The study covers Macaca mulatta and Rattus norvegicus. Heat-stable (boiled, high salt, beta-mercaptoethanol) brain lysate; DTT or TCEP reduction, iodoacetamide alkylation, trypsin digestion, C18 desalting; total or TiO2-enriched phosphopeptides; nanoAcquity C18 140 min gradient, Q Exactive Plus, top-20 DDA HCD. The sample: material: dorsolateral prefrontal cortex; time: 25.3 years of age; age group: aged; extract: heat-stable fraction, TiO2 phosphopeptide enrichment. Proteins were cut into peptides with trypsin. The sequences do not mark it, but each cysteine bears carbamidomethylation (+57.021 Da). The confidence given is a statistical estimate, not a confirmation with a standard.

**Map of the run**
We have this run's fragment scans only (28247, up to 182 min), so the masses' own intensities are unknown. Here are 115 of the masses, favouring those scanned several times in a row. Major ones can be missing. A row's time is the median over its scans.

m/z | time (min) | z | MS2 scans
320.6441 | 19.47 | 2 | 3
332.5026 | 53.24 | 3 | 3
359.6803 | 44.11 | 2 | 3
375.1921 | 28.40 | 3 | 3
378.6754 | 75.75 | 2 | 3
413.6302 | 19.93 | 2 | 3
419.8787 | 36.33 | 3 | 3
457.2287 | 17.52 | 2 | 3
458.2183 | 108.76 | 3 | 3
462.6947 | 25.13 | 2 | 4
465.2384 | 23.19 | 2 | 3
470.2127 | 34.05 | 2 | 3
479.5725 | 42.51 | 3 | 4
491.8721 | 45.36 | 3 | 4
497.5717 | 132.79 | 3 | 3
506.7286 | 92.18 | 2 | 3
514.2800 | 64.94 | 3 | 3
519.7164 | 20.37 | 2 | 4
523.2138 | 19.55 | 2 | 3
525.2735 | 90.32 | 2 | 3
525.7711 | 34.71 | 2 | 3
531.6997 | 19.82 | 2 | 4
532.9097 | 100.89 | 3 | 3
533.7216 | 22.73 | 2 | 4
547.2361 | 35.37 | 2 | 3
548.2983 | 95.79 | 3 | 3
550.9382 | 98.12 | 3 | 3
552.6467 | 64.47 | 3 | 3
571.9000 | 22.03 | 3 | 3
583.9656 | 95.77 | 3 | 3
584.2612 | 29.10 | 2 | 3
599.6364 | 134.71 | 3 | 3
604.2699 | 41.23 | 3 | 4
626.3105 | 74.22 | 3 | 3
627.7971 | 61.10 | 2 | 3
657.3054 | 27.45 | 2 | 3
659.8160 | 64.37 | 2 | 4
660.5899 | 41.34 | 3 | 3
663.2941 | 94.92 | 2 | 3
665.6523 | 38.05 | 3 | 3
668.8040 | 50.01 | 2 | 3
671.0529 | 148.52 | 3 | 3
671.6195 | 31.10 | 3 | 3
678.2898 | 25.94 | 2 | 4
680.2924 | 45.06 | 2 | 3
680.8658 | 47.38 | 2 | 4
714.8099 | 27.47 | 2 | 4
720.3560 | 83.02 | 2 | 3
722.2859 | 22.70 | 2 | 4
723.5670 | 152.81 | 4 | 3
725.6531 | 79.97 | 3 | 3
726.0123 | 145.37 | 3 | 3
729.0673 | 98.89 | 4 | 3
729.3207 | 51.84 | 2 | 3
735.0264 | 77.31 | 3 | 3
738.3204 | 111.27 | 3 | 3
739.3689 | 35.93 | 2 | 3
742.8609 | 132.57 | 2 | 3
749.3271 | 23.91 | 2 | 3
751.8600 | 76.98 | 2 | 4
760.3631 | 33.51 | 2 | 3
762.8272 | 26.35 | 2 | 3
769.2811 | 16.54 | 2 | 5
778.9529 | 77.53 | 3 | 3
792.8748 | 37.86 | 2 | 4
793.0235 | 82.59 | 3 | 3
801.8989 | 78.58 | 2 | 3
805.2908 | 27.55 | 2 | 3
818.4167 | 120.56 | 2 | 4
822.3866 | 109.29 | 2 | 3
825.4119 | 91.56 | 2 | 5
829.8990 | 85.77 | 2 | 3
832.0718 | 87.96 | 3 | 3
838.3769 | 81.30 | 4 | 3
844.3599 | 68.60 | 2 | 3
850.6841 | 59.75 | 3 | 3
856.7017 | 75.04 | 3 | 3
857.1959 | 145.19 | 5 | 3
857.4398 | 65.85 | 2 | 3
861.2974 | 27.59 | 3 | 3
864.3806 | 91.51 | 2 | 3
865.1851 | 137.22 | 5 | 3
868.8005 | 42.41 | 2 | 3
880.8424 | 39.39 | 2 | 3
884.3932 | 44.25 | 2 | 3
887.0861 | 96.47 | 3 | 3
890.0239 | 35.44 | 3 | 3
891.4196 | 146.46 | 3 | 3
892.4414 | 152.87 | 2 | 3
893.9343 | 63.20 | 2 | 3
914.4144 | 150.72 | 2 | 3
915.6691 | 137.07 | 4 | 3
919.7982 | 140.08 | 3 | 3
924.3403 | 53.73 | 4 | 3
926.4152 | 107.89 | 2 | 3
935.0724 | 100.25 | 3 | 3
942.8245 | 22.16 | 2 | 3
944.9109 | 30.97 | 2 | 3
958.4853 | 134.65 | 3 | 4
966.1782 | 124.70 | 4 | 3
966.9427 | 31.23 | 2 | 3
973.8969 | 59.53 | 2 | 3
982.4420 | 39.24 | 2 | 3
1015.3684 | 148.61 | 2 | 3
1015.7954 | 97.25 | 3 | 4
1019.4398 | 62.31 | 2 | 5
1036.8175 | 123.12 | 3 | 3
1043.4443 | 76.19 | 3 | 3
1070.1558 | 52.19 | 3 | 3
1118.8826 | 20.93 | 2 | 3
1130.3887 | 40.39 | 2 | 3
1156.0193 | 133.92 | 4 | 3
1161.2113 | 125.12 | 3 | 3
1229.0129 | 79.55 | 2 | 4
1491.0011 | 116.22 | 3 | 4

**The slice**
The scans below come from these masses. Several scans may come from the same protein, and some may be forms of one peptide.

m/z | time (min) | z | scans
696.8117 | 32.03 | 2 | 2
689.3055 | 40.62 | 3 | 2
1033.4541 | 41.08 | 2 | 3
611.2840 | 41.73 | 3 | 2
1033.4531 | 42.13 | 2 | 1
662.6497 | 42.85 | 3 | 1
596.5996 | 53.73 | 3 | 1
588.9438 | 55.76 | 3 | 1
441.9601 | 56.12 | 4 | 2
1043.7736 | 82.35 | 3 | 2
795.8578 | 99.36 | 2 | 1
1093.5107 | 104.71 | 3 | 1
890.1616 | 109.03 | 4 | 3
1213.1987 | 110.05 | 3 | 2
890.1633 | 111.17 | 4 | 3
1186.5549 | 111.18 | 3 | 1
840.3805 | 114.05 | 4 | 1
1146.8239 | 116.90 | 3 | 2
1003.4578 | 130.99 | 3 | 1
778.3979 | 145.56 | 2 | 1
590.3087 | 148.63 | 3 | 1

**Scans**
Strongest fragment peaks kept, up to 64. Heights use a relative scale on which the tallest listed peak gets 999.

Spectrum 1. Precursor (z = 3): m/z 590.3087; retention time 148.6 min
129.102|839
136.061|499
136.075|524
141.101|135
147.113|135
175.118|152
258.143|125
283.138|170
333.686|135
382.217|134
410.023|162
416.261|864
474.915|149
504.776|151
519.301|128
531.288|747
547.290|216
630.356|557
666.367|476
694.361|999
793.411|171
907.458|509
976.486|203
Identified fragments:
y_3 +LRQ: 416.261
y_4 +D: 531.288
y_5 +V: 630.356
y_6 +Y: 793.411
y_7 +N: 907.458
b_5: 547.290
b_6 +F: 694.361
b_9 +PAN: 976.486
a_5: 519.301
a_6: 666.367
int(PAN): 283.138
immonium Y: 136.075
Best hit: GRYGLFPANYVDLRQ
Conf.: 0.99
Not ruled out: none close
Source protein: Src substrate cortactin (CTTN, A0A1D5RDP4)

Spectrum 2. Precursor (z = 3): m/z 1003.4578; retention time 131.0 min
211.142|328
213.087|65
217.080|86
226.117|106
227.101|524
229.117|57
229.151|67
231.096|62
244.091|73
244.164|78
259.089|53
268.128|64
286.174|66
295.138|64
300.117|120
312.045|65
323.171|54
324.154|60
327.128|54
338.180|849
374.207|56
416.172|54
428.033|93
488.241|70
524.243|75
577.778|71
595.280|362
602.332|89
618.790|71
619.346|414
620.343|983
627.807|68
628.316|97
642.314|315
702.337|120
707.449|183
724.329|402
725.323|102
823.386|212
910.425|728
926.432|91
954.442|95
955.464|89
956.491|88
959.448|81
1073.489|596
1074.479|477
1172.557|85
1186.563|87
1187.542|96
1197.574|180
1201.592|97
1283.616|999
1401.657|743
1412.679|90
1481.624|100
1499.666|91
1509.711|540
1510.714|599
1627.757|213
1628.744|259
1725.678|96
Identified fragments:
y_2 +YR: 338.180
y_4 +AD: 524.243
y_5 +A: 595.280
y_6 +E: 724.329
y_7 +V: 823.386
y_8 +S: 910.425
y_9 +Y: 1073.489
y_10 +L: 1186.563
y_11 +P: 1283.616
y_11^2: 642.314
y_12 +E: 1412.679
y_13 +P: 1509.711
b_13: 1499.666
y_16-17^2: 926.432
b_13-98: 1401.657
b_13-18: 1481.624
b_15-98: 1627.757
b_17-18^2: 959.448
a_3: 286.174
int(PL): 211.142
int(ET-18): 213.087
int(SE): 217.080
int(EP): 227.101
int(VE): 229.117
int(ET): 231.096
int(PEP): 324.154
int(PLY): 374.207
y_13 M+1: 1510.714
Best hit: AELS[+79.9663]YRGPVSETEPEPLYSVEAADYR
Conf.: 0.70
Not ruled out: AELSYRGPVS[+79.9663]ETEPEPLYSVEAADYR (confidence 0.20); none of these (confidence 0.10)
The peaks do not settle the modification site.
Source protein: Src substrate cortactin (CTTN, A0A1D5RDP4)

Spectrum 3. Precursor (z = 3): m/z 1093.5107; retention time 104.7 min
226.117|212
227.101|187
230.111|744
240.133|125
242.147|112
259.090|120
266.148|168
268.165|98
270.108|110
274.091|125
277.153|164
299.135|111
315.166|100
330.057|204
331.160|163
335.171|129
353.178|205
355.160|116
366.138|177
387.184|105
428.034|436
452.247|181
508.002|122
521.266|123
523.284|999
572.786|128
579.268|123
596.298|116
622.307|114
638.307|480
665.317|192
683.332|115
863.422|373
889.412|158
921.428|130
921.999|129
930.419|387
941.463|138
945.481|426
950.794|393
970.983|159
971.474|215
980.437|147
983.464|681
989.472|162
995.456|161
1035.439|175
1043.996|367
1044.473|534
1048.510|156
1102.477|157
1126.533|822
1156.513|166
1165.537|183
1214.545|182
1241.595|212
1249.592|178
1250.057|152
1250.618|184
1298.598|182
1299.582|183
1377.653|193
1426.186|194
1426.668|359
Identified fragments:
y_4: 452.247
y_5 +A: 523.284
y_6 +D: 638.307
y_8 +YE: 930.419
y_10 +PV: 1126.533
y_21^2: 1214.545
y_22^2 +A: 1250.057
y_23^2 +P: 1298.598
y_25^2 +AS: 1377.653
b_2 +TQ: 230.111
b_3 +T: 331.160
b_6 +PPA: 596.298
b_7 +S: 683.332
y_2-17: 277.153
y_18-18^2: 1044.473
y_23-98^2: 1249.592
b_6-17: 579.268
b_7-18: 665.317
b_18-17^2: 941.463
int(PQ): 226.117
int(EE): 259.090
int(PPA): 266.148
int(PPAS): 353.178
int(PPASPA): 521.266
Best hit: TQTPPASPAPQPTEERLPSS[+79.9663]PVYEDAASFK
Conf.: 0.70
Not ruled out: TQTPPASPAPQPTEERLPS[+79.9663]SPVYEDAASFK (confidence 0.15); TQTPPASPAPQPT[+79.9663]EERLPSSPVYEDAASFK (confidence 0.05)
The peaks do not settle the modification site.
Source protein: Src substrate cortactin (CTTN, A0A1D5RDP4)

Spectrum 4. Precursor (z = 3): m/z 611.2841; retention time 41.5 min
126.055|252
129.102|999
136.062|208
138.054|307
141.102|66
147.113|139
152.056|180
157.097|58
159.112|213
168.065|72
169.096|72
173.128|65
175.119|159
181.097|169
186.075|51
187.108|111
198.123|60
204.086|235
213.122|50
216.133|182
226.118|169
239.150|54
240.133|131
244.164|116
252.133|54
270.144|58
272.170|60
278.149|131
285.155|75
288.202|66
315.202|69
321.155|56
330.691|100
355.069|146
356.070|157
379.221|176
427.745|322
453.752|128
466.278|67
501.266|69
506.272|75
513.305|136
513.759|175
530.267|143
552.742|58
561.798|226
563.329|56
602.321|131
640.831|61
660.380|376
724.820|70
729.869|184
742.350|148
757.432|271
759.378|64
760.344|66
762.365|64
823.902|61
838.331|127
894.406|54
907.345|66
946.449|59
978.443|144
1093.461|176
Identified fragments:
y_1 +R: 175.119
y_2 +P: 272.170
y_5 +GNS: 530.267
y_7 +PD: 742.350
b_2 +GV: 157.097
b_3 +Q: 285.155
b_4-18^2: 198.123
b_6-18: 563.329
a_2: 129.102
Best hit: GVQKPAGPSTS[+79.9663]PDGNSPR
Conf.: 0.65
Not ruled out: GVQKPAGPS[+79.9663]TSPDGNSPR (confidence 0.15); GVQKPAGPST[+79.9663]SPDGNSPR (confidence 0.10)
The peaks do not settle the modification site.
Source protein: Inactive tyrosine-protein kinase PRAG1 (PRAG1, F7HNW3)

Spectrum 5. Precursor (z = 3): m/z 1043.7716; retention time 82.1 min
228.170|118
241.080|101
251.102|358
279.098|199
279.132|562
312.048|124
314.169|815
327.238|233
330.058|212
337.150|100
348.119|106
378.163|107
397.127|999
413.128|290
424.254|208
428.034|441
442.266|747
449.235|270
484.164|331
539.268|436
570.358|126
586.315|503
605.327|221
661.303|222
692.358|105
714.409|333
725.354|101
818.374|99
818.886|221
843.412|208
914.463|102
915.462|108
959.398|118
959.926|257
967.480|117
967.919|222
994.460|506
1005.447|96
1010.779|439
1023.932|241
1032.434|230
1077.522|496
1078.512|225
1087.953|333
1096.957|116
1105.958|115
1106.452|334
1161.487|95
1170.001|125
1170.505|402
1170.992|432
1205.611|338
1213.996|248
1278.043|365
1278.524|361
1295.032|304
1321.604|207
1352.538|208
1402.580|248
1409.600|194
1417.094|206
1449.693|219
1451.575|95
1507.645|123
Identified fragments: none made
Best hit: no reliable match

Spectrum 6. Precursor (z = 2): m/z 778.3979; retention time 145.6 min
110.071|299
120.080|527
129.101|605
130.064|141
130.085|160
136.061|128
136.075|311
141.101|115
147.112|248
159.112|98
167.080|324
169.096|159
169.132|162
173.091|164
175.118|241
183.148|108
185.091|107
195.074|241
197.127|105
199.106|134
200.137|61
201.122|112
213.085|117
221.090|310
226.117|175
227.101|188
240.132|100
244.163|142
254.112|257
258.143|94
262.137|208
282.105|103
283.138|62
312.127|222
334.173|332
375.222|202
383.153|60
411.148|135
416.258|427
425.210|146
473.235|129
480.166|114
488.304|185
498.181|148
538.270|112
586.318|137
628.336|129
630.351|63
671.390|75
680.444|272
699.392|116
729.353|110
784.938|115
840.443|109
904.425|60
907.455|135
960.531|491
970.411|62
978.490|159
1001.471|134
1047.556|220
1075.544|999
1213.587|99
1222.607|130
Against scan 1, this peptide measures about 213.12 Da lighter. Shared peaks include that scan's y_3, y_5 and y_7. Moved by the same mass: scan 1's b_5 to 334.173 (b_3 here).
Identified fragments:
y_3 +LRQ: 416.258
y_5 +VD: 630.351
y_7 +NY: 907.455
y_8 +A: 978.490
y_9 +P: 1075.544
y_9^2: 538.270
y_10 +F: 1222.607
b_2 +YG: 221.090
b_3 +L: 334.173
int(PAN): 283.138
immonium F: 120.080
immonium Y: 136.075
Best hit: YGLFPANYVDLRQ
Conf.: 0.99
Not ruled out: none close
Source protein: Src substrate cortactin (CTTN, A0A1D5RDP4)

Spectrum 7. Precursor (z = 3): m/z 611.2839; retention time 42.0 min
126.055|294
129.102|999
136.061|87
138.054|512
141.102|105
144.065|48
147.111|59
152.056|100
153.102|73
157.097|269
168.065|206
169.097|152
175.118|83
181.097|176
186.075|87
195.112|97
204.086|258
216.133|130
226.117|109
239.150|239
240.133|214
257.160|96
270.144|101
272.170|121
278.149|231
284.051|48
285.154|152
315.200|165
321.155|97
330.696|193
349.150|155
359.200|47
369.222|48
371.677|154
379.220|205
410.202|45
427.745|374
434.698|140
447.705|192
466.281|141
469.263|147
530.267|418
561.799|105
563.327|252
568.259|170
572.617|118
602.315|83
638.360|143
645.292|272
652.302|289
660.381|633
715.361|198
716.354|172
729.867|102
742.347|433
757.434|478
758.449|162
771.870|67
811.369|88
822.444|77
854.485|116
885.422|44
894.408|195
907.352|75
Identified fragments:
y_1 +R: 175.118
y_2 +P: 272.170
y_3 +S: 359.200
y_5 +GN: 530.267
y_6 +D: 645.292
y_7 +P: 742.347
y_7^2: 371.677
b_2 +GV: 157.097
b_3 +Q: 285.154
b_7: 638.360
b_9 +PS: 822.444
y_8-98: 811.369
b_6-18: 563.327
a_2: 129.102
a_3: 257.160
int(PAG): 226.117
int(PAGPS): 410.202
Best hit: GVQKPAGPSTS[+79.9663]PDGNSPR
Conf.: 0.85
Not ruled out: GVQKPAGPST[+79.9663]SPDGNSPR (confidence 0.10)
The peaks do not settle the modification site.
Source protein: Inactive tyrosine-protein kinase PRAG1 (PRAG1, F7HNW3)

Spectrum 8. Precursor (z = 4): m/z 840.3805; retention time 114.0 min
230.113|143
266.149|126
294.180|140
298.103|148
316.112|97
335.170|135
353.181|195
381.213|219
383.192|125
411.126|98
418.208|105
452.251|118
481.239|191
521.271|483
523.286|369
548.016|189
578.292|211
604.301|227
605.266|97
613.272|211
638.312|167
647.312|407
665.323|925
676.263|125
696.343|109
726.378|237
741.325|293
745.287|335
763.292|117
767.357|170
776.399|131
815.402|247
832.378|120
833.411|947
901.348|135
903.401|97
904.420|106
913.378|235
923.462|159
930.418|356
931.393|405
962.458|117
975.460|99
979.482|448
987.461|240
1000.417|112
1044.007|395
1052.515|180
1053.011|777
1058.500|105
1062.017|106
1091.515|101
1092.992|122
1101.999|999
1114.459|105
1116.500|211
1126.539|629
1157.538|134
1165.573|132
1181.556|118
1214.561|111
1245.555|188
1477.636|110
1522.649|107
Identified fragments:
y_2 +FK: 294.180
y_3 +S: 381.213
y_4 +A: 452.251
y_5 +A: 523.286
y_6 +D: 638.312
y_7 +E: 767.357
y_8 +Y: 930.418
y_10 +PV: 1126.539
y_19^2: 1101.999
y_21^2 +PQ: 1214.561
b_2 +TQ: 230.113
b_3 +T[+79.9663]: 411.126
b_6 +PPA: 676.263
b_9 +SPA: 931.393
y_19-98^2: 1053.011
y_19-18^2: 1092.992
y_21-98^2: 1165.573
b_6-98: 578.292
b_7-98: 665.323
b_7-18: 745.287
b_9-98: 833.411
b_9-18: 913.378
a_9: 903.401
int(PPA): 266.149
int(EDA-18): 298.103
int(EDA): 316.112
int(PPAS): 353.181
int(PPASPA): 521.271
int(PTEERL): 726.378
Best hit: TQT[+79.9663]PPASPAPQPTEERLPSS[+79.9663]PVYEDAASFK
Conf.: 0.75
Not ruled out: TQT[+79.9663]PPASPAPQPTEERLPS[+79.9663]SPVYEDAASFK (confidence 0.15)
The peaks do not settle the modification site.
Source protein: Src substrate cortactin (CTTN, A0A1D5RDP4)

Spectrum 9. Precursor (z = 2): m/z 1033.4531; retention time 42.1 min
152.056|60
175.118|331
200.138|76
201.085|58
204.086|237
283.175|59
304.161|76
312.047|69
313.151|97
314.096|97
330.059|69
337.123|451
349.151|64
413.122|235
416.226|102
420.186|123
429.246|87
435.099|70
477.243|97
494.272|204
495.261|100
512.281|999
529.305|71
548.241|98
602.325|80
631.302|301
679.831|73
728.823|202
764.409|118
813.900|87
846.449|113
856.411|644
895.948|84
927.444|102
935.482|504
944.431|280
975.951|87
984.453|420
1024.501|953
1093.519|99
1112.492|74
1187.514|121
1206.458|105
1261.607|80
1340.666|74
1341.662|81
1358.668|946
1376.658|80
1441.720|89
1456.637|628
Identified fragments:
y_1 +R: 175.118
y_2 +E: 304.161
y_5 +PTE: 631.302
y_7 +PQ: 856.411
y_8 +A: 927.444
y_9 +P: 1024.501
y_13: 1456.637
y_13^2: 728.823
b_2 +AK: 200.138
b_4 +TQ: 429.246
y_10-98: 1093.519
y_12-98: 1261.607
y_13-98: 1358.668
y_13-98^2: 679.831
b_3-18: 283.175
b_5-98: 512.281
precursor-98^2: 984.453
Best hit: AKTQT[+79.9663]PPAS[+79.9663]PAPQPTEER
Conf.: 0.90
Not ruled out: AKT[+79.9663]QTPPAS[+79.9663]PAPQPTEER (confidence 0.05)
The peaks do not settle the modification site.
Source protein: Src substrate cortactin (CTTN, A0A1D5RDP4)

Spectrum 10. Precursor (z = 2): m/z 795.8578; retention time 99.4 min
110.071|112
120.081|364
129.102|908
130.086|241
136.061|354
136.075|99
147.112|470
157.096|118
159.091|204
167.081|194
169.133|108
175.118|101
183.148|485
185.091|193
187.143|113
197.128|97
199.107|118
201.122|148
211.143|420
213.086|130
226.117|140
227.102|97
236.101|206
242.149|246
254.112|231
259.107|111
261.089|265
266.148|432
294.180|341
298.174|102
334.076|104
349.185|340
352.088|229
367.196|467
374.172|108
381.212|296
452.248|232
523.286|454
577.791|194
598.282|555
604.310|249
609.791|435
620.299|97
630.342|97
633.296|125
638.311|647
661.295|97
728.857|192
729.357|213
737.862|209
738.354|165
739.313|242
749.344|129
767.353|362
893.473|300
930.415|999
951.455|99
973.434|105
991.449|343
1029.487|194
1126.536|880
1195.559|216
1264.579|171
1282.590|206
Identified fragments:
y_1 +K: 147.112
y_2 +F: 294.180
y_3 +S: 381.212
y_4 +A: 452.248
y_5 +A: 523.286
y_6 +D: 638.311
y_7 +E: 767.353
y_8 +Y: 930.415
y_9 +V: 1029.487
y_10 +P: 1126.536
y_13^2 +PSS[+79.9663]: 739.313
b_2 +LP: 211.143
b_3 +S: 298.174
b_6 +S[+79.9663]PV: 661.295
y_1-18: 129.102
y_1-17: 130.086
y_6-18: 620.299
y_7-18: 749.344
y_11-98: 1195.559
y_11-98^2: 598.282
y_12-98: 1282.590
b_4-98: 367.196
a_2: 183.148
a_6: 633.296
int(PS-28): 157.096
int(PS-18): 167.081
int(PV-28): 169.133
int(PS): 185.091
int(PV): 197.128
int(PSS[+79.9663]-18): 334.076
int(PSS[+79.9663]): 352.088
immonium F: 120.081
immonium Y: 136.075
Best hit: LPSS[+79.9663]PVYEDAASFK
Conf.: 0.99
Not ruled out: none close
Source protein: Src substrate cortactin (CTTN, A0A1D5RDP4)

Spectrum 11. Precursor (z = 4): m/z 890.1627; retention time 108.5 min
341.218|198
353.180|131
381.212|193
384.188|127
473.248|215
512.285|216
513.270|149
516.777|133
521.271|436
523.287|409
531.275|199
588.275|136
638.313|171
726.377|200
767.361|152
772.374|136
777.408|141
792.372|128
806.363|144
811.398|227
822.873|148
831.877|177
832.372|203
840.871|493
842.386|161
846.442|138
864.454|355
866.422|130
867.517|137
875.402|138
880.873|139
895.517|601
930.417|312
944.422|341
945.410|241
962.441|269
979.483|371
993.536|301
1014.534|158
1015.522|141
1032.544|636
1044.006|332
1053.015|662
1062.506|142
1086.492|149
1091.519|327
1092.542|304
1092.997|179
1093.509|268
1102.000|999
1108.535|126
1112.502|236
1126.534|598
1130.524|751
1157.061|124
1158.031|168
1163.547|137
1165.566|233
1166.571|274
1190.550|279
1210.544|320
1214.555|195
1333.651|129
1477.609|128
Against scan 10, the neutral mass is about 1966.92 Da heavier. The peaks in common include scan 10's y_3, y_5, y_6, y_7, y_8 and y_10.
Identified fragments:
y_3 +SFK: 381.212
y_5 +AA: 523.287
y_6 +D: 638.313
y_7 +E: 767.361
y_8 +Y: 930.417
y_10 +PV: 1126.534
y_13 +PSS[+79.9663]: 1477.609
y_19^2: 1102.000
y_21^2 +PQ: 1214.555
y_29^3: 1086.492
b_8: 875.402
b_9 +S: 962.441
b_11 +PA: 1130.524
y_10-18: 1108.535
y_19-98^2: 1053.015
y_19-18^2: 1092.997
y_21-98^2: 1165.566
b_5-98: 512.285
b_9-98: 864.454
b_9-18: 944.422
b_9-17: 945.410
b_11-98: 1032.544
b_11-18: 1112.502
b_11-98^2: 516.777
b_12-17: 1210.544
int(PPAS): 353.180
int(PPASPA): 521.271
int(PTEERL): 726.377
Best hit: AKTQT[+79.9663]PPASPAPQPTEERLPSS[+79.9663]PVYEDAASFK
Conf.: 0.65
Not ruled out: AKTQT[+79.9663]PPASPAPQPTEERLPS[+79.9663]SPVYEDAASFK (confidence 0.10); AKT[+79.9663]QTPPASPAPQPTEERLPSS[+79.9663]PVYEDAASFK (confidence 0.05); none of these (confidence 0.20)
The peaks do not settle the modification site.
Source protein: Src substrate cortactin (CTTN, A0A1D5RDP4)

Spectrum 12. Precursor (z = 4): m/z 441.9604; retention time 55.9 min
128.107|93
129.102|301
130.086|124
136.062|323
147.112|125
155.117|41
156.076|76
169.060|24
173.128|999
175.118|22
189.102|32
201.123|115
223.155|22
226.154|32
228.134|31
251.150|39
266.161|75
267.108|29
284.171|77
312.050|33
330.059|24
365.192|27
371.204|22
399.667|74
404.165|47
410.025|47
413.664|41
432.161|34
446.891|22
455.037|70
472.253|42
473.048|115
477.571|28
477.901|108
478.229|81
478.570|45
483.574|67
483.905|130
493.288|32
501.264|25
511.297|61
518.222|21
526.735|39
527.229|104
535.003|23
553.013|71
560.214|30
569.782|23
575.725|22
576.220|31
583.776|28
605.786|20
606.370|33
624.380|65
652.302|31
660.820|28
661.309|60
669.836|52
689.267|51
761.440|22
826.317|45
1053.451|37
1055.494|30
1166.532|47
Identified fragments:
y_1 +K: 147.112
y_2 +H: 284.171
y_4 +NI: 511.297
y_5 +I: 624.380
y_6 +H: 761.440
b_2 +TV: 201.123
y_1-18: 129.102
y_1-17: 130.086
y_2-18: 266.161
y_4-18: 493.288
y_8-17^2: 501.264
y_12-98^2: 669.836
a_2: 173.128
int(HIN): 365.192
Best hit: TVQGS[+79.9663]GHQEHINIHK
Conf.: 0.99
Not ruled out: none close
Source protein: Src substrate cortactin (CTTN, A0A1D5RDP4)

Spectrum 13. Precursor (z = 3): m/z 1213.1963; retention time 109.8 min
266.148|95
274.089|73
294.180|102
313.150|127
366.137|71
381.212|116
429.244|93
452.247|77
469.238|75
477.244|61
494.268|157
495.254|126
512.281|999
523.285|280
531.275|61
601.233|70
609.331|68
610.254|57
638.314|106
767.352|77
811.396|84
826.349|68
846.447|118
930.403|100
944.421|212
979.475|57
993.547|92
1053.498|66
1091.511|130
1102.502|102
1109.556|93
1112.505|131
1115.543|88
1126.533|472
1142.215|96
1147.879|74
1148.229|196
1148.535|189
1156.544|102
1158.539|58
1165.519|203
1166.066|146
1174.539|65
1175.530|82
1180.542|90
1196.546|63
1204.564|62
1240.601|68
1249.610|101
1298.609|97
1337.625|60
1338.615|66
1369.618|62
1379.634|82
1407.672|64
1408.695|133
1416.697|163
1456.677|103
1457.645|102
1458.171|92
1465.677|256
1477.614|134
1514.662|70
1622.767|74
Compared with scan 10, the neutral mass is about 2046.87 Da heavier. Recurring here: that scan's y_2, y_3, y_4, y_5, y_6, y_7 and y_10.
Identified fragments:
y_2 +FK: 294.180
y_3 +S: 381.212
y_4 +A: 452.247
y_5 +A: 523.285
y_6 +D: 638.314
y_7 +E: 767.352
y_10 +PVY: 1126.533
y_13 +PSS[+79.9663]: 1477.614
y_27^2: 1514.662
b_4: 429.244
b_5 +T[+79.9663]: 610.254
y_13-98: 1379.634
y_23-98^2: 1249.610
y_27-98^2: 1465.677
b_5-98: 512.281
b_6-98: 609.331
b_9-98: 944.421
b_11-98: 1112.505
b_13-98: 1337.625
precursor-98^3: 1180.542
int(PPA): 266.148
int(PPAS[+79.9663]PA): 601.233
Best hit: AKTQT[+79.9663]PPAS[+79.9663]PAPQPTEERLPSS[+79.9663]PVYEDAASFK
Conf.: 0.75
Not ruled out: AKTQT[+79.9663]PPAS[+79.9663]PAPQPTEERLPS[+79.9663]SPVYEDAASFK (confidence 0.10); none of these (confidence 0.15)
The peaks do not settle the modification site.
Source protein: Src substrate cortactin (CTTN, A0A1D5RDP4)

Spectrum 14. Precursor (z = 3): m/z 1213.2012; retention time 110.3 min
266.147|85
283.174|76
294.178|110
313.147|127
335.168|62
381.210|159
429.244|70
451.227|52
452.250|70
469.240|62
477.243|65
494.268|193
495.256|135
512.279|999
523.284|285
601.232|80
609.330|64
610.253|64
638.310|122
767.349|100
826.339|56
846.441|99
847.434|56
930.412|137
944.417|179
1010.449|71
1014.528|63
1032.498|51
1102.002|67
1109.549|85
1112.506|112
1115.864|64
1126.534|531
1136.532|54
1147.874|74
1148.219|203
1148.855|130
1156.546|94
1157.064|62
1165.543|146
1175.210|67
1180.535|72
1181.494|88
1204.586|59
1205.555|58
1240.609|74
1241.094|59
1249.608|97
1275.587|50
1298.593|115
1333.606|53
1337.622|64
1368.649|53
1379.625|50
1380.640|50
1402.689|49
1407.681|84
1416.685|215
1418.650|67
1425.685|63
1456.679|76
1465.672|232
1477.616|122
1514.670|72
Against scan 10, this peptide measures about 2046.88 Da heavier. The peaks in common include that scan's y_2, y_3, y_4, y_5, y_6, y_7, y_8 and y_10.
Identified fragments:
y_2 +FK: 294.178
y_3 +S: 381.210
y_4 +A: 452.250
y_5 +A: 523.284
y_6 +D: 638.310
y_7 +E: 767.349
y_8 +Y: 930.412
y_10 +PV: 1126.534
y_13 +PSS[+79.9663]: 1477.616
y_19^2: 1102.002
y_23^2: 1298.593
y_27^2: 1514.670
b_4: 429.244
b_5 +T[+79.9663]: 610.253
y_13-98: 1379.625
y_21-18^2: 1205.555
y_23-98^2: 1249.608
y_27-98^2: 1465.672
b_3-18: 283.174
b_5-98: 512.279
b_6-98: 609.330
b_9-98: 944.417
b_11-98: 1112.506
b_13-98: 1337.622
precursor-98^3: 1180.535
int(PPA): 266.147
int(PPAS[+79.9663]PA): 601.232
y_13-98 M+1: 1380.640
Best hit: AKTQT[+79.9663]PPAS[+79.9663]PAPQPTEERLPSS[+79.9663]PVYEDAASFK
Conf.: 0.80
Not ruled out: AKTQT[+79.9663]PPAS[+79.9663]PAPQPTEERLPS[+79.9663]SPVYEDAASFK (confidence 0.10)
The peaks do not settle the modification site.
Source protein: Src substrate cortactin (CTTN, A0A1D5RDP4)

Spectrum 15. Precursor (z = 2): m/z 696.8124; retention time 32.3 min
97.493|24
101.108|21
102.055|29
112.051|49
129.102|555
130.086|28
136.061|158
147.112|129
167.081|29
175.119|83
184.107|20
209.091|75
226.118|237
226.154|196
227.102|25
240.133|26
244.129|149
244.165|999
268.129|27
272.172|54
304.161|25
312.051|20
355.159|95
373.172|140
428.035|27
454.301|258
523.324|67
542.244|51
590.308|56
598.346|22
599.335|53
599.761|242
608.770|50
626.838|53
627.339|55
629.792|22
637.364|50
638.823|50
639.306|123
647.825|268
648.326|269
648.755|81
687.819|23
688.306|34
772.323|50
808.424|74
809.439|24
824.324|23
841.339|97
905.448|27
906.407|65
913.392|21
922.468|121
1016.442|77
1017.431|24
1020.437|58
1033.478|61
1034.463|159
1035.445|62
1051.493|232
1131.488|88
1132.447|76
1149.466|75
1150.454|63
Identified fragments:
y_1 +K: 147.112
y_2 +P: 244.165
y_4 +PL: 454.301
y_8: 906.407
b_2 +DK: 244.129
b_3 +E: 373.172
b_7: 772.323
b_10 +S[+79.9663]PL: 1149.466
y_1-18: 129.102
y_1-17: 130.086
y_2-18: 226.154
y_5-98: 523.324
y_6-98: 637.364
y_8-98: 808.424
y_9-98: 922.468
y_10-18: 1131.488
y_11-98^2: 590.308
b_2-18: 226.118
b_2-17: 227.102
b_3-18: 355.159
b_8-98: 841.339
precursor-98^2: 647.825
immonium K: 101.108
immonium E: 102.055
precursor-98^2 M+1: 648.326
Best hit: DKENGNNS[+79.9663]PLPK
Conf.: 0.99
Not ruled out: none close
Source protein: Family with sequence similarity 117 member B (FAM117B, F7H8Y5)

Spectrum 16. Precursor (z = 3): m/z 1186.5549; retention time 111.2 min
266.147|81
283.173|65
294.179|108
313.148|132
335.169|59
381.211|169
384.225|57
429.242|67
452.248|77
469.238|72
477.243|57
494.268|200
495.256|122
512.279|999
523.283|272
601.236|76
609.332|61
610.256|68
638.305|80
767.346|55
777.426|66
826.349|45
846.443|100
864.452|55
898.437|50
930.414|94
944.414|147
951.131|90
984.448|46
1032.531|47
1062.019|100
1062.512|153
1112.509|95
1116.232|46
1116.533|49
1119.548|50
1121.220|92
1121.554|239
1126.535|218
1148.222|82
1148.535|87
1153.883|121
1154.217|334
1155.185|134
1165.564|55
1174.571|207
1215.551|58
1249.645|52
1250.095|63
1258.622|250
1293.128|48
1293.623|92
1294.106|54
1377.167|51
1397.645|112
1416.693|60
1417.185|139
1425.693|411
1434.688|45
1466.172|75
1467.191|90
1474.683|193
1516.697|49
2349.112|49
Against scan 10, this peptide measures about 1966.94 Da heavier. Shared peaks include that scan's y_2, y_3, y_4, y_5, y_6, y_7, y_8 and y_10.
Identified fragments:
y_2 +FK: 294.179
y_3 +S: 381.211
y_4 +A: 452.248
y_5 +A: 523.283
y_6 +D: 638.305
y_7 +E: 767.346
y_8 +Y: 930.414
y_10 +PV: 1126.535
y_13 +PSS: 1397.645
y_16^2 +ERL: 898.437
y_19^2 +PTE: 1062.019
y_21^2 +PQ: 1174.571
y_23^2 +PA: 1258.622
y_27^2: 1474.683
b_4: 429.242
b_5 +T[+79.9663]: 610.256
y_21-18^2: 1165.564
y_23-17^2: 1250.095
y_24-98^2: 1293.128
y_26-98^2: 1377.167
y_27-98^2: 1425.693
y_27-17^2: 1466.172
b_3-18: 283.173
b_5-98: 512.279
b_6-98: 609.332
b_8-98: 777.426
b_9-98: 944.414
b_11-98: 1112.509
b_14-98: 1434.688
precursor-98^3: 1153.883
int(PPA): 266.147
int(PPAS[+79.9663]PA): 601.236
y_19^2 M+1: 1062.512
precursor-98^3 M+1: 1154.217
y_24-98^2 M+1: 1293.623
Best hit: AKTQT[+79.9663]PPAS[+79.9663]PAPQPTEERLPSSPVYEDAASFK
Conf.: 0.85
Not ruled out: none of these (confidence 0.15)
Source protein: Src substrate cortactin (CTTN, A0A1D5RDP4)

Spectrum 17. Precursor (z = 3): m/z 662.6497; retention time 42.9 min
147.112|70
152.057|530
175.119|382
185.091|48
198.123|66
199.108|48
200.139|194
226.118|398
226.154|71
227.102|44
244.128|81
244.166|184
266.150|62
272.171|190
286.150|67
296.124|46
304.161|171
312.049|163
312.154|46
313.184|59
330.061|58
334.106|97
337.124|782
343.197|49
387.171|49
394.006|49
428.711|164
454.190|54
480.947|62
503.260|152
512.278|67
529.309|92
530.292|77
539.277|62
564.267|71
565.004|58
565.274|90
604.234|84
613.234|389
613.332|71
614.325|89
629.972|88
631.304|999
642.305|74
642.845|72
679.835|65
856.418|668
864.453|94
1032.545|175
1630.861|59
Compared with scan 9, the neutral mass is about 79.96 Da lighter. The peaks in common include scan 9's b_2, y_1, y_2, y_5 and y_7.
Identified fragments:
y_1 +R: 175.119
y_2 +E: 304.161
y_5 +PTE: 631.304
y_7 +PQ: 856.418
y_7^2: 428.711
b_2 +AK: 200.139
b_5 +TQT: 530.292
y_2-18: 286.150
y_13-98^2: 679.835
b_5-18: 512.278
b_9-98: 864.453
b_11-98: 1032.545
int(PPA): 266.150
Best hit: AKTQTPPAS[+79.9663]PAPQPTEER
Conf.: 0.90
Not ruled out: none close
Source protein: Src substrate cortactin (CTTN, A0A1D5RDP4)

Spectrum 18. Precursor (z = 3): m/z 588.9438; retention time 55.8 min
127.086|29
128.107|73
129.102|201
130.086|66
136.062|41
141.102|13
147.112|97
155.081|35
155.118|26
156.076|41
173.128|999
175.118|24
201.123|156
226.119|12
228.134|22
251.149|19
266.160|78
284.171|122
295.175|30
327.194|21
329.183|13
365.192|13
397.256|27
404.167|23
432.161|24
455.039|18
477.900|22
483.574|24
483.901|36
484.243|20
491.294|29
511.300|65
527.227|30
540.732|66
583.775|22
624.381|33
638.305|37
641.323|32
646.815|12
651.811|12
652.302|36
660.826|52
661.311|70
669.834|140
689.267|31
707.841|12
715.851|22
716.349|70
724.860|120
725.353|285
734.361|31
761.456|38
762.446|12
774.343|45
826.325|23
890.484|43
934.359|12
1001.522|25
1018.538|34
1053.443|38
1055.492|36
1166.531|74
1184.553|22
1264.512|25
The same neutral mass as scan 12, at another charge and at about the same time. The peaks in common include scan 12's b_2, y_1, y_2, y_4 and y_5.
Identified fragments:
y_1 +K: 147.112
y_2 +H: 284.171
y_3 +I: 397.256
y_4 +N: 511.300
y_5 +I: 624.381
y_7 +EH: 890.484
y_8 +Q: 1018.538
b_2 +TV: 201.123
b_3 +Q: 329.183
y_1-18: 129.102
y_1-17: 130.086
y_2-18: 266.160
y_8-17: 1001.522
y_11-98^2: 641.323
y_12-98^2: 669.834
y_13-17^2: 774.343
a_2: 173.128
int(VQ): 228.134
int(HI): 251.149
int(HIN): 365.192
Best hit: TVQGS[+79.9663]GHQEHINIHK
Conf.: 0.99
Not ruled out: none close
Source protein: Src substrate cortactin (CTTN, A0A1D5RDP4)

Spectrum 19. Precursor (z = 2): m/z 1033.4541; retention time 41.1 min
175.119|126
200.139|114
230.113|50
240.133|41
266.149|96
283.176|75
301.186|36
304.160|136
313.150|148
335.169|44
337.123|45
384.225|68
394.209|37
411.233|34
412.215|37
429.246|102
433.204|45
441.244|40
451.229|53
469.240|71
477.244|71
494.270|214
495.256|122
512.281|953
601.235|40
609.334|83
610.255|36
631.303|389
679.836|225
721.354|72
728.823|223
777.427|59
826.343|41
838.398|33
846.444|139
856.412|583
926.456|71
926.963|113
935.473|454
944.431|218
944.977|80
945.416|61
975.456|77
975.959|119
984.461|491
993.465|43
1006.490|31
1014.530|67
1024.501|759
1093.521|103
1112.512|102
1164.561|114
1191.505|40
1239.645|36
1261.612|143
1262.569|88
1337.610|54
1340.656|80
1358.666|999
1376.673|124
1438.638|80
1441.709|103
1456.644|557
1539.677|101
The same precursor as scan 9. Shared peaks include that scan's b_4, y_1, y_2, y_5, y_7, y_9, y_13 and y_13^2.
Identified fragments:
y_1 +R: 175.119
y_2 +E: 304.160
y_3 +E: 433.204
y_5 +PT: 631.303
y_7 +PQ: 856.412
y_9 +PA: 1024.501
y_10 +S[+79.9663]: 1191.505
y_13 +PPA: 1456.644
y_13^2: 728.823
b_2 +AK: 200.139
b_3 +T: 301.186
b_4 +Q: 429.246
b_5 +T[+79.9663]: 610.255
y_7-18: 838.398
y_9-18: 1006.490
y_10-98: 1093.521
y_11-98: 1164.561
y_12-98: 1261.612
y_13-98: 1358.666
y_13-18: 1438.638
y_13-98^2: 679.836
y_14-98: 1539.677
b_3-18: 283.176
b_4-18: 411.233
b_4-17: 412.215
b_5-98: 512.281
b_6-98: 609.334
b_8-98: 777.427
b_11-98: 1112.512
b_13-98: 1337.610
precursor-98^2: 984.461
int(TQ): 230.113
int(PPA): 266.149
int(PAPQ): 394.209
int(PPAS[+79.9663]PA): 601.235
Best hit: AKTQT[+79.9663]PPAS[+79.9663]PAPQPTEER
Conf.: 0.99
Not ruled out: none close
Source protein: Src substrate cortactin (CTTN, A0A1D5RDP4)

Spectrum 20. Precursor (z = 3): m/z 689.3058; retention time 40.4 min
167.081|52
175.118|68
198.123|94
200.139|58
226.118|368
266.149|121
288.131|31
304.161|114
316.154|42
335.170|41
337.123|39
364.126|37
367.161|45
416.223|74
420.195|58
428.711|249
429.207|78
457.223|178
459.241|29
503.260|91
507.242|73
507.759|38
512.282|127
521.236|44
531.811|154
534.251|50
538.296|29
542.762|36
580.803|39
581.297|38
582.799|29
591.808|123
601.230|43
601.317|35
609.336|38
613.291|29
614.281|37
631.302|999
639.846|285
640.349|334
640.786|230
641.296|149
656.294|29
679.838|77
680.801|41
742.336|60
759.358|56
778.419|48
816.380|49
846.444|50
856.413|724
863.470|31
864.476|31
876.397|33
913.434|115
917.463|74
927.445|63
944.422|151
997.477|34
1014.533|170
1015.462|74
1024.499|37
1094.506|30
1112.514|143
The same neutral mass as scan 19, at another charge. The peaks in common include that scan's b_2, y_1, y_2, y_5, y_7 and y_9.
Identified fragments:
y_1 +R: 175.118
y_2 +E: 304.161
y_4 +TE: 534.251
y_5 +P: 631.302
y_5^2: 316.154
y_6 +Q: 759.358
y_7 +P: 856.413
y_7^2: 428.711
y_8 +A: 927.445
y_9 +P: 1024.499
b_2 +AK: 200.139
y_5-18: 613.291
y_5-17: 614.281
y_6-17: 742.336
y_7-17^2: 420.195
y_13-98^2: 679.838
b_5-98: 512.282
b_6-98: 609.336
b_9-98: 944.422
b_10-98^2: 521.236
b_11-98: 1112.514
int(PQ-28): 198.123
int(PQ): 226.118
int(PPA): 266.149
Best hit: AKTQT[+79.9663]PPAS[+79.9663]PAPQPTEER
Conf.: 0.90
Not ruled out: AKT[+79.9663]QTPPAS[+79.9663]PAPQPTEER (confidence 0.10)
The peaks do not settle the modification site.
Source protein: Src substrate cortactin (CTTN, A0A1D5RDP4)

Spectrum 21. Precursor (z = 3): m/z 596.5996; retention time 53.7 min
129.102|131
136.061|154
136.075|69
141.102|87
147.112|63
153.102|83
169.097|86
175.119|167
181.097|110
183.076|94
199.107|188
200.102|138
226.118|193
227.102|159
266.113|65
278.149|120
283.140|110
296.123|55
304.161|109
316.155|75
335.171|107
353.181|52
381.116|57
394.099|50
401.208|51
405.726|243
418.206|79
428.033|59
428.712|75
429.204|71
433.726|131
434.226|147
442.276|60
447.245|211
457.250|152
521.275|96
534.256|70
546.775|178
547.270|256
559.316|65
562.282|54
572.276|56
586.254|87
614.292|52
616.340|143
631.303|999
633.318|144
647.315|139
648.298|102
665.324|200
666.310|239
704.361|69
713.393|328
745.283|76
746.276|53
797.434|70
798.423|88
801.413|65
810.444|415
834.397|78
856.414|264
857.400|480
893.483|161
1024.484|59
Against scan 17, this peptide measures about 198.15 Da lighter. Shared peaks include that scan's y_1, y_2, y_5, y_7 and y_7^2.
Identified fragments:
y_1 +R: 175.119
y_2 +E: 304.161
y_4 +TE: 534.256
y_5 +P: 631.303
y_5^2: 316.155
y_7 +PQ: 856.414
y_7^2: 428.712
y_10-18^2: 547.270
b_3-18: 394.099
b_7-98: 666.310
b_7-18: 746.276
b_9-98: 834.397
int(PPAS): 353.181
int(PPASPA): 521.275
Best hit: T[+79.9663]Q[+0.9840]TPPASPAPQPTEER
Conf.: 0.65
Not ruled out: T[+79.9663]QTPPASPAPQ[+0.9840]PTEER (confidence 0.10); none of these (confidence 0.25)
Source protein: Src substrate cortactin (CTTN, A0A1D5RDP4), if the peptide is right

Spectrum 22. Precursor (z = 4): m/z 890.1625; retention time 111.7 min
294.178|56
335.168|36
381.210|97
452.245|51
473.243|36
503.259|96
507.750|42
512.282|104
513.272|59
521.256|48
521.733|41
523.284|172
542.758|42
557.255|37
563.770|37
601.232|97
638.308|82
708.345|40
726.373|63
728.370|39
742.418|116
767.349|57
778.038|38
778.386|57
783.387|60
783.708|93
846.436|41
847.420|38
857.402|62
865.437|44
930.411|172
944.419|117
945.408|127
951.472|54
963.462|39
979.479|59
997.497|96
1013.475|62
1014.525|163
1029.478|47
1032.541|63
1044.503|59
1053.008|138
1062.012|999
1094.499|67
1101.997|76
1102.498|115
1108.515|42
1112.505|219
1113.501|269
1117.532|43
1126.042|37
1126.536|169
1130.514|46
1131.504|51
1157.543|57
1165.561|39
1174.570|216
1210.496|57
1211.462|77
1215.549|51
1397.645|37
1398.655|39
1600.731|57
The same neutral mass as scan 16, in a different charge state. Recurring here: scan 16's y_5, y_6, y_7, y_8, y_10, y_13, y_19^2 and y_21^2.
Identified fragments:
y_2 +FK: 294.178
y_3 +S: 381.210
y_4 +A: 452.245
y_5 +A: 523.284
y_6 +D: 638.308
y_7 +E: 767.349
y_8 +Y: 930.411
y_9 +V: 1029.478
y_10 +P: 1126.536
y_10^2: 563.770
y_13 +PSS: 1397.645
y_18^2: 1013.475
y_19^2 +P: 1062.012
y_19^3: 708.345
y_20^2 +Q: 1126.042
y_21^2 +P: 1174.570
y_21^3: 783.387
b_11: 1210.496
y_10-18: 1108.515
y_19-18^2: 1053.008
y_20-17^2: 1117.532
y_21-18^2: 1165.561
b_5-98: 512.282
b_9-98: 944.419
b_11-98: 1112.505
int(PPAS[+79.9663]PA): 601.232
int(PTEERL): 726.373
b_11-98 M+1: 1113.501
y_13 M+1: 1398.655
Best hit: AKTQT[+79.9663]PPAS[+79.9663]PAPQPTEERLPSSPVYEDAASFK
Conf.: 0.85
Not ruled out: AKT[+79.9663]QTPPAS[+79.9663]PAPQPTEERLPSSPVYEDAASFK (confidence 0.10)
The peaks do not settle the modification site.
Source protein: Src substrate cortactin (CTTN, A0A1D5RDP4)

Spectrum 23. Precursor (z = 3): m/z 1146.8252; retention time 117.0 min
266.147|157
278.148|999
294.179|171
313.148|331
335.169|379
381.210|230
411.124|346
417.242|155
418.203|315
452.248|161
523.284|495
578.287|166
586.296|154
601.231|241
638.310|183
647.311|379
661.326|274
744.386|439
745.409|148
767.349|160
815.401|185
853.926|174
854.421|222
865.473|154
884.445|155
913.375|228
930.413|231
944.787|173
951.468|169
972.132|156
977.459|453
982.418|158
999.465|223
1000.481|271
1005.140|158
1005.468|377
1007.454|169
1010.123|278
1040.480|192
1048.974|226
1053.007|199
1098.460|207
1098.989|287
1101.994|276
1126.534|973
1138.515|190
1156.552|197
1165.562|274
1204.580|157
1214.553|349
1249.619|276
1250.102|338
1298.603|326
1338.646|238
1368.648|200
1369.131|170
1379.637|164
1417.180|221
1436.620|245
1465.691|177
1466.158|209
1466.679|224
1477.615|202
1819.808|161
Identified fragments:
y_2 +FK: 294.179
y_3 +S: 381.210
y_4 +A: 452.248
y_5 +A: 523.284
y_6 +D: 638.310
y_7 +E: 767.349
y_8 +Y: 930.413
y_10 +PV: 1126.534
y_13 +PSS[+79.9663]: 1477.615
y_19^2: 1101.994
y_21^2 +PQ: 1214.553
y_23^2 +PA: 1298.603
b_3 +TQT[+79.9663]: 411.124
y_13-98: 1379.637
y_19-98^2: 1053.007
y_21-98^2: 1165.562
b_3-98: 313.148
b_6-98: 578.287
b_9-98: 913.375
int(PPA): 266.147
int(PPAS[+79.9663]PA): 601.231
Best hit: TQT[+79.9663]PPAS[+79.9663]PAPQPTEERLPSS[+79.9663]PVYEDAASFK
Conf.: 0.50
Not ruled out: T[+79.9663]QTPPAS[+79.9663]PAPQPTEERLPSS[+79.9663]PVYEDAASFK (confidence 0.35); TQT[+79.9663]PPAS[+79.9663]PAPQPTEERLPS[+79.9663]SPVYEDAASFK (confidence 0.05); T[+79.9663]QTPPAS[+79.9663]PAPQPTEERLPS[+79.9663]SPVYEDAASFK (confidence 0.05)
The peaks do not settle the modification site.
Source protein: Src substrate cortactin (CTTN, A0A1D5RDP4)

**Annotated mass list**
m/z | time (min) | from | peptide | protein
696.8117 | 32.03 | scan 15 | DKENGNNS[+79.9663]PLPK | FAM117B
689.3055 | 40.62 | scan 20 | AKTQT[+79.9663]PPAS[+79.9663]PAPQPTEER (site uncertain) | CTTN
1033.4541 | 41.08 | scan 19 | AKTQT[+79.9663]PPAS[+79.9663]PAPQPTEER | CTTN
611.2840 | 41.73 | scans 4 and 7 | GVQKPAGPSTS[+79.9663]PDGNSPR (site uncertain) | PRAG1
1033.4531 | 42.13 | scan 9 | AKTQT[+79.9663]PPAS[+79.9663]PAPQPTEER (site uncertain) | CTTN
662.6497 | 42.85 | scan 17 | AKTQTPPAS[+79.9663]PAPQPTEER | CTTN
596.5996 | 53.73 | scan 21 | T[+79.9663]Q[+0.9840]TPPASPAPQPTEER (uncertain) | CTTN, if the peptide is right
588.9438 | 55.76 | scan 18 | TVQGS[+79.9663]GHQEHINIHK | CTTN
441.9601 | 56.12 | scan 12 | TVQGS[+79.9663]GHQEHINIHK | CTTN
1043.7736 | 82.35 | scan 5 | unassigned | -
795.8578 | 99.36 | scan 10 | LPSS[+79.9663]PVYEDAASFK | CTTN
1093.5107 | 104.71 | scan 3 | TQTPPASPAPQPTEERLPSS[+79.9663]PVYEDAASFK (site uncertain) | CTTN
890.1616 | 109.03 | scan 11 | AKTQT[+79.9663]PPASPAPQPTEERLPSS[+79.9663]PVYEDAASFK (site uncertain) | CTTN
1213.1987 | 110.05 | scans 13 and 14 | AKTQT[+79.9663]PPAS[+79.9663]PAPQPTEERLPSS[+79.9663]PVYEDAASFK (site uncertain) | CTTN
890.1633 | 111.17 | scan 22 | AKTQT[+79.9663]PPAS[+79.9663]PAPQPTEERLPSSPVYEDAASFK (site uncertain) | CTTN
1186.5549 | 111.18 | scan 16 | AKTQT[+79.9663]PPAS[+79.9663]PAPQPTEERLPSSPVYEDAASFK | CTTN
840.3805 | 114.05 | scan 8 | TQT[+79.9663]PPASPAPQPTEERLPSS[+79.9663]PVYEDAASFK (site uncertain) | CTTN
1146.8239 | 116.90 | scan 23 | TQT[+79.9663]PPAS[+79.9663]PAPQPTEERLPSS[+79.9663]PVYEDAASFK (site uncertain) | CTTN
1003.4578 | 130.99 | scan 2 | AELS[+79.9663]YRGPVSETEPEPLYSVEAADYR (site uncertain) | CTTN
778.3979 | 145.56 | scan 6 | YGLFPANYVDLRQ | CTTN
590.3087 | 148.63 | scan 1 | GRYGLFPANYVDLRQ | CTTN

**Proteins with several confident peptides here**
- Scans 1, 2, 3, 6, 8, 9, 10, 11, 12, 13, 14, 16, 17, 18, 19, 20, 22 and 23: 8 peptides of Src substrate cortactin (CTTN, A0A1D5RDP4). These scans cover residues 43-57, 413-470 and 552-566 of its 566 residues. Scan 21 may belong here too.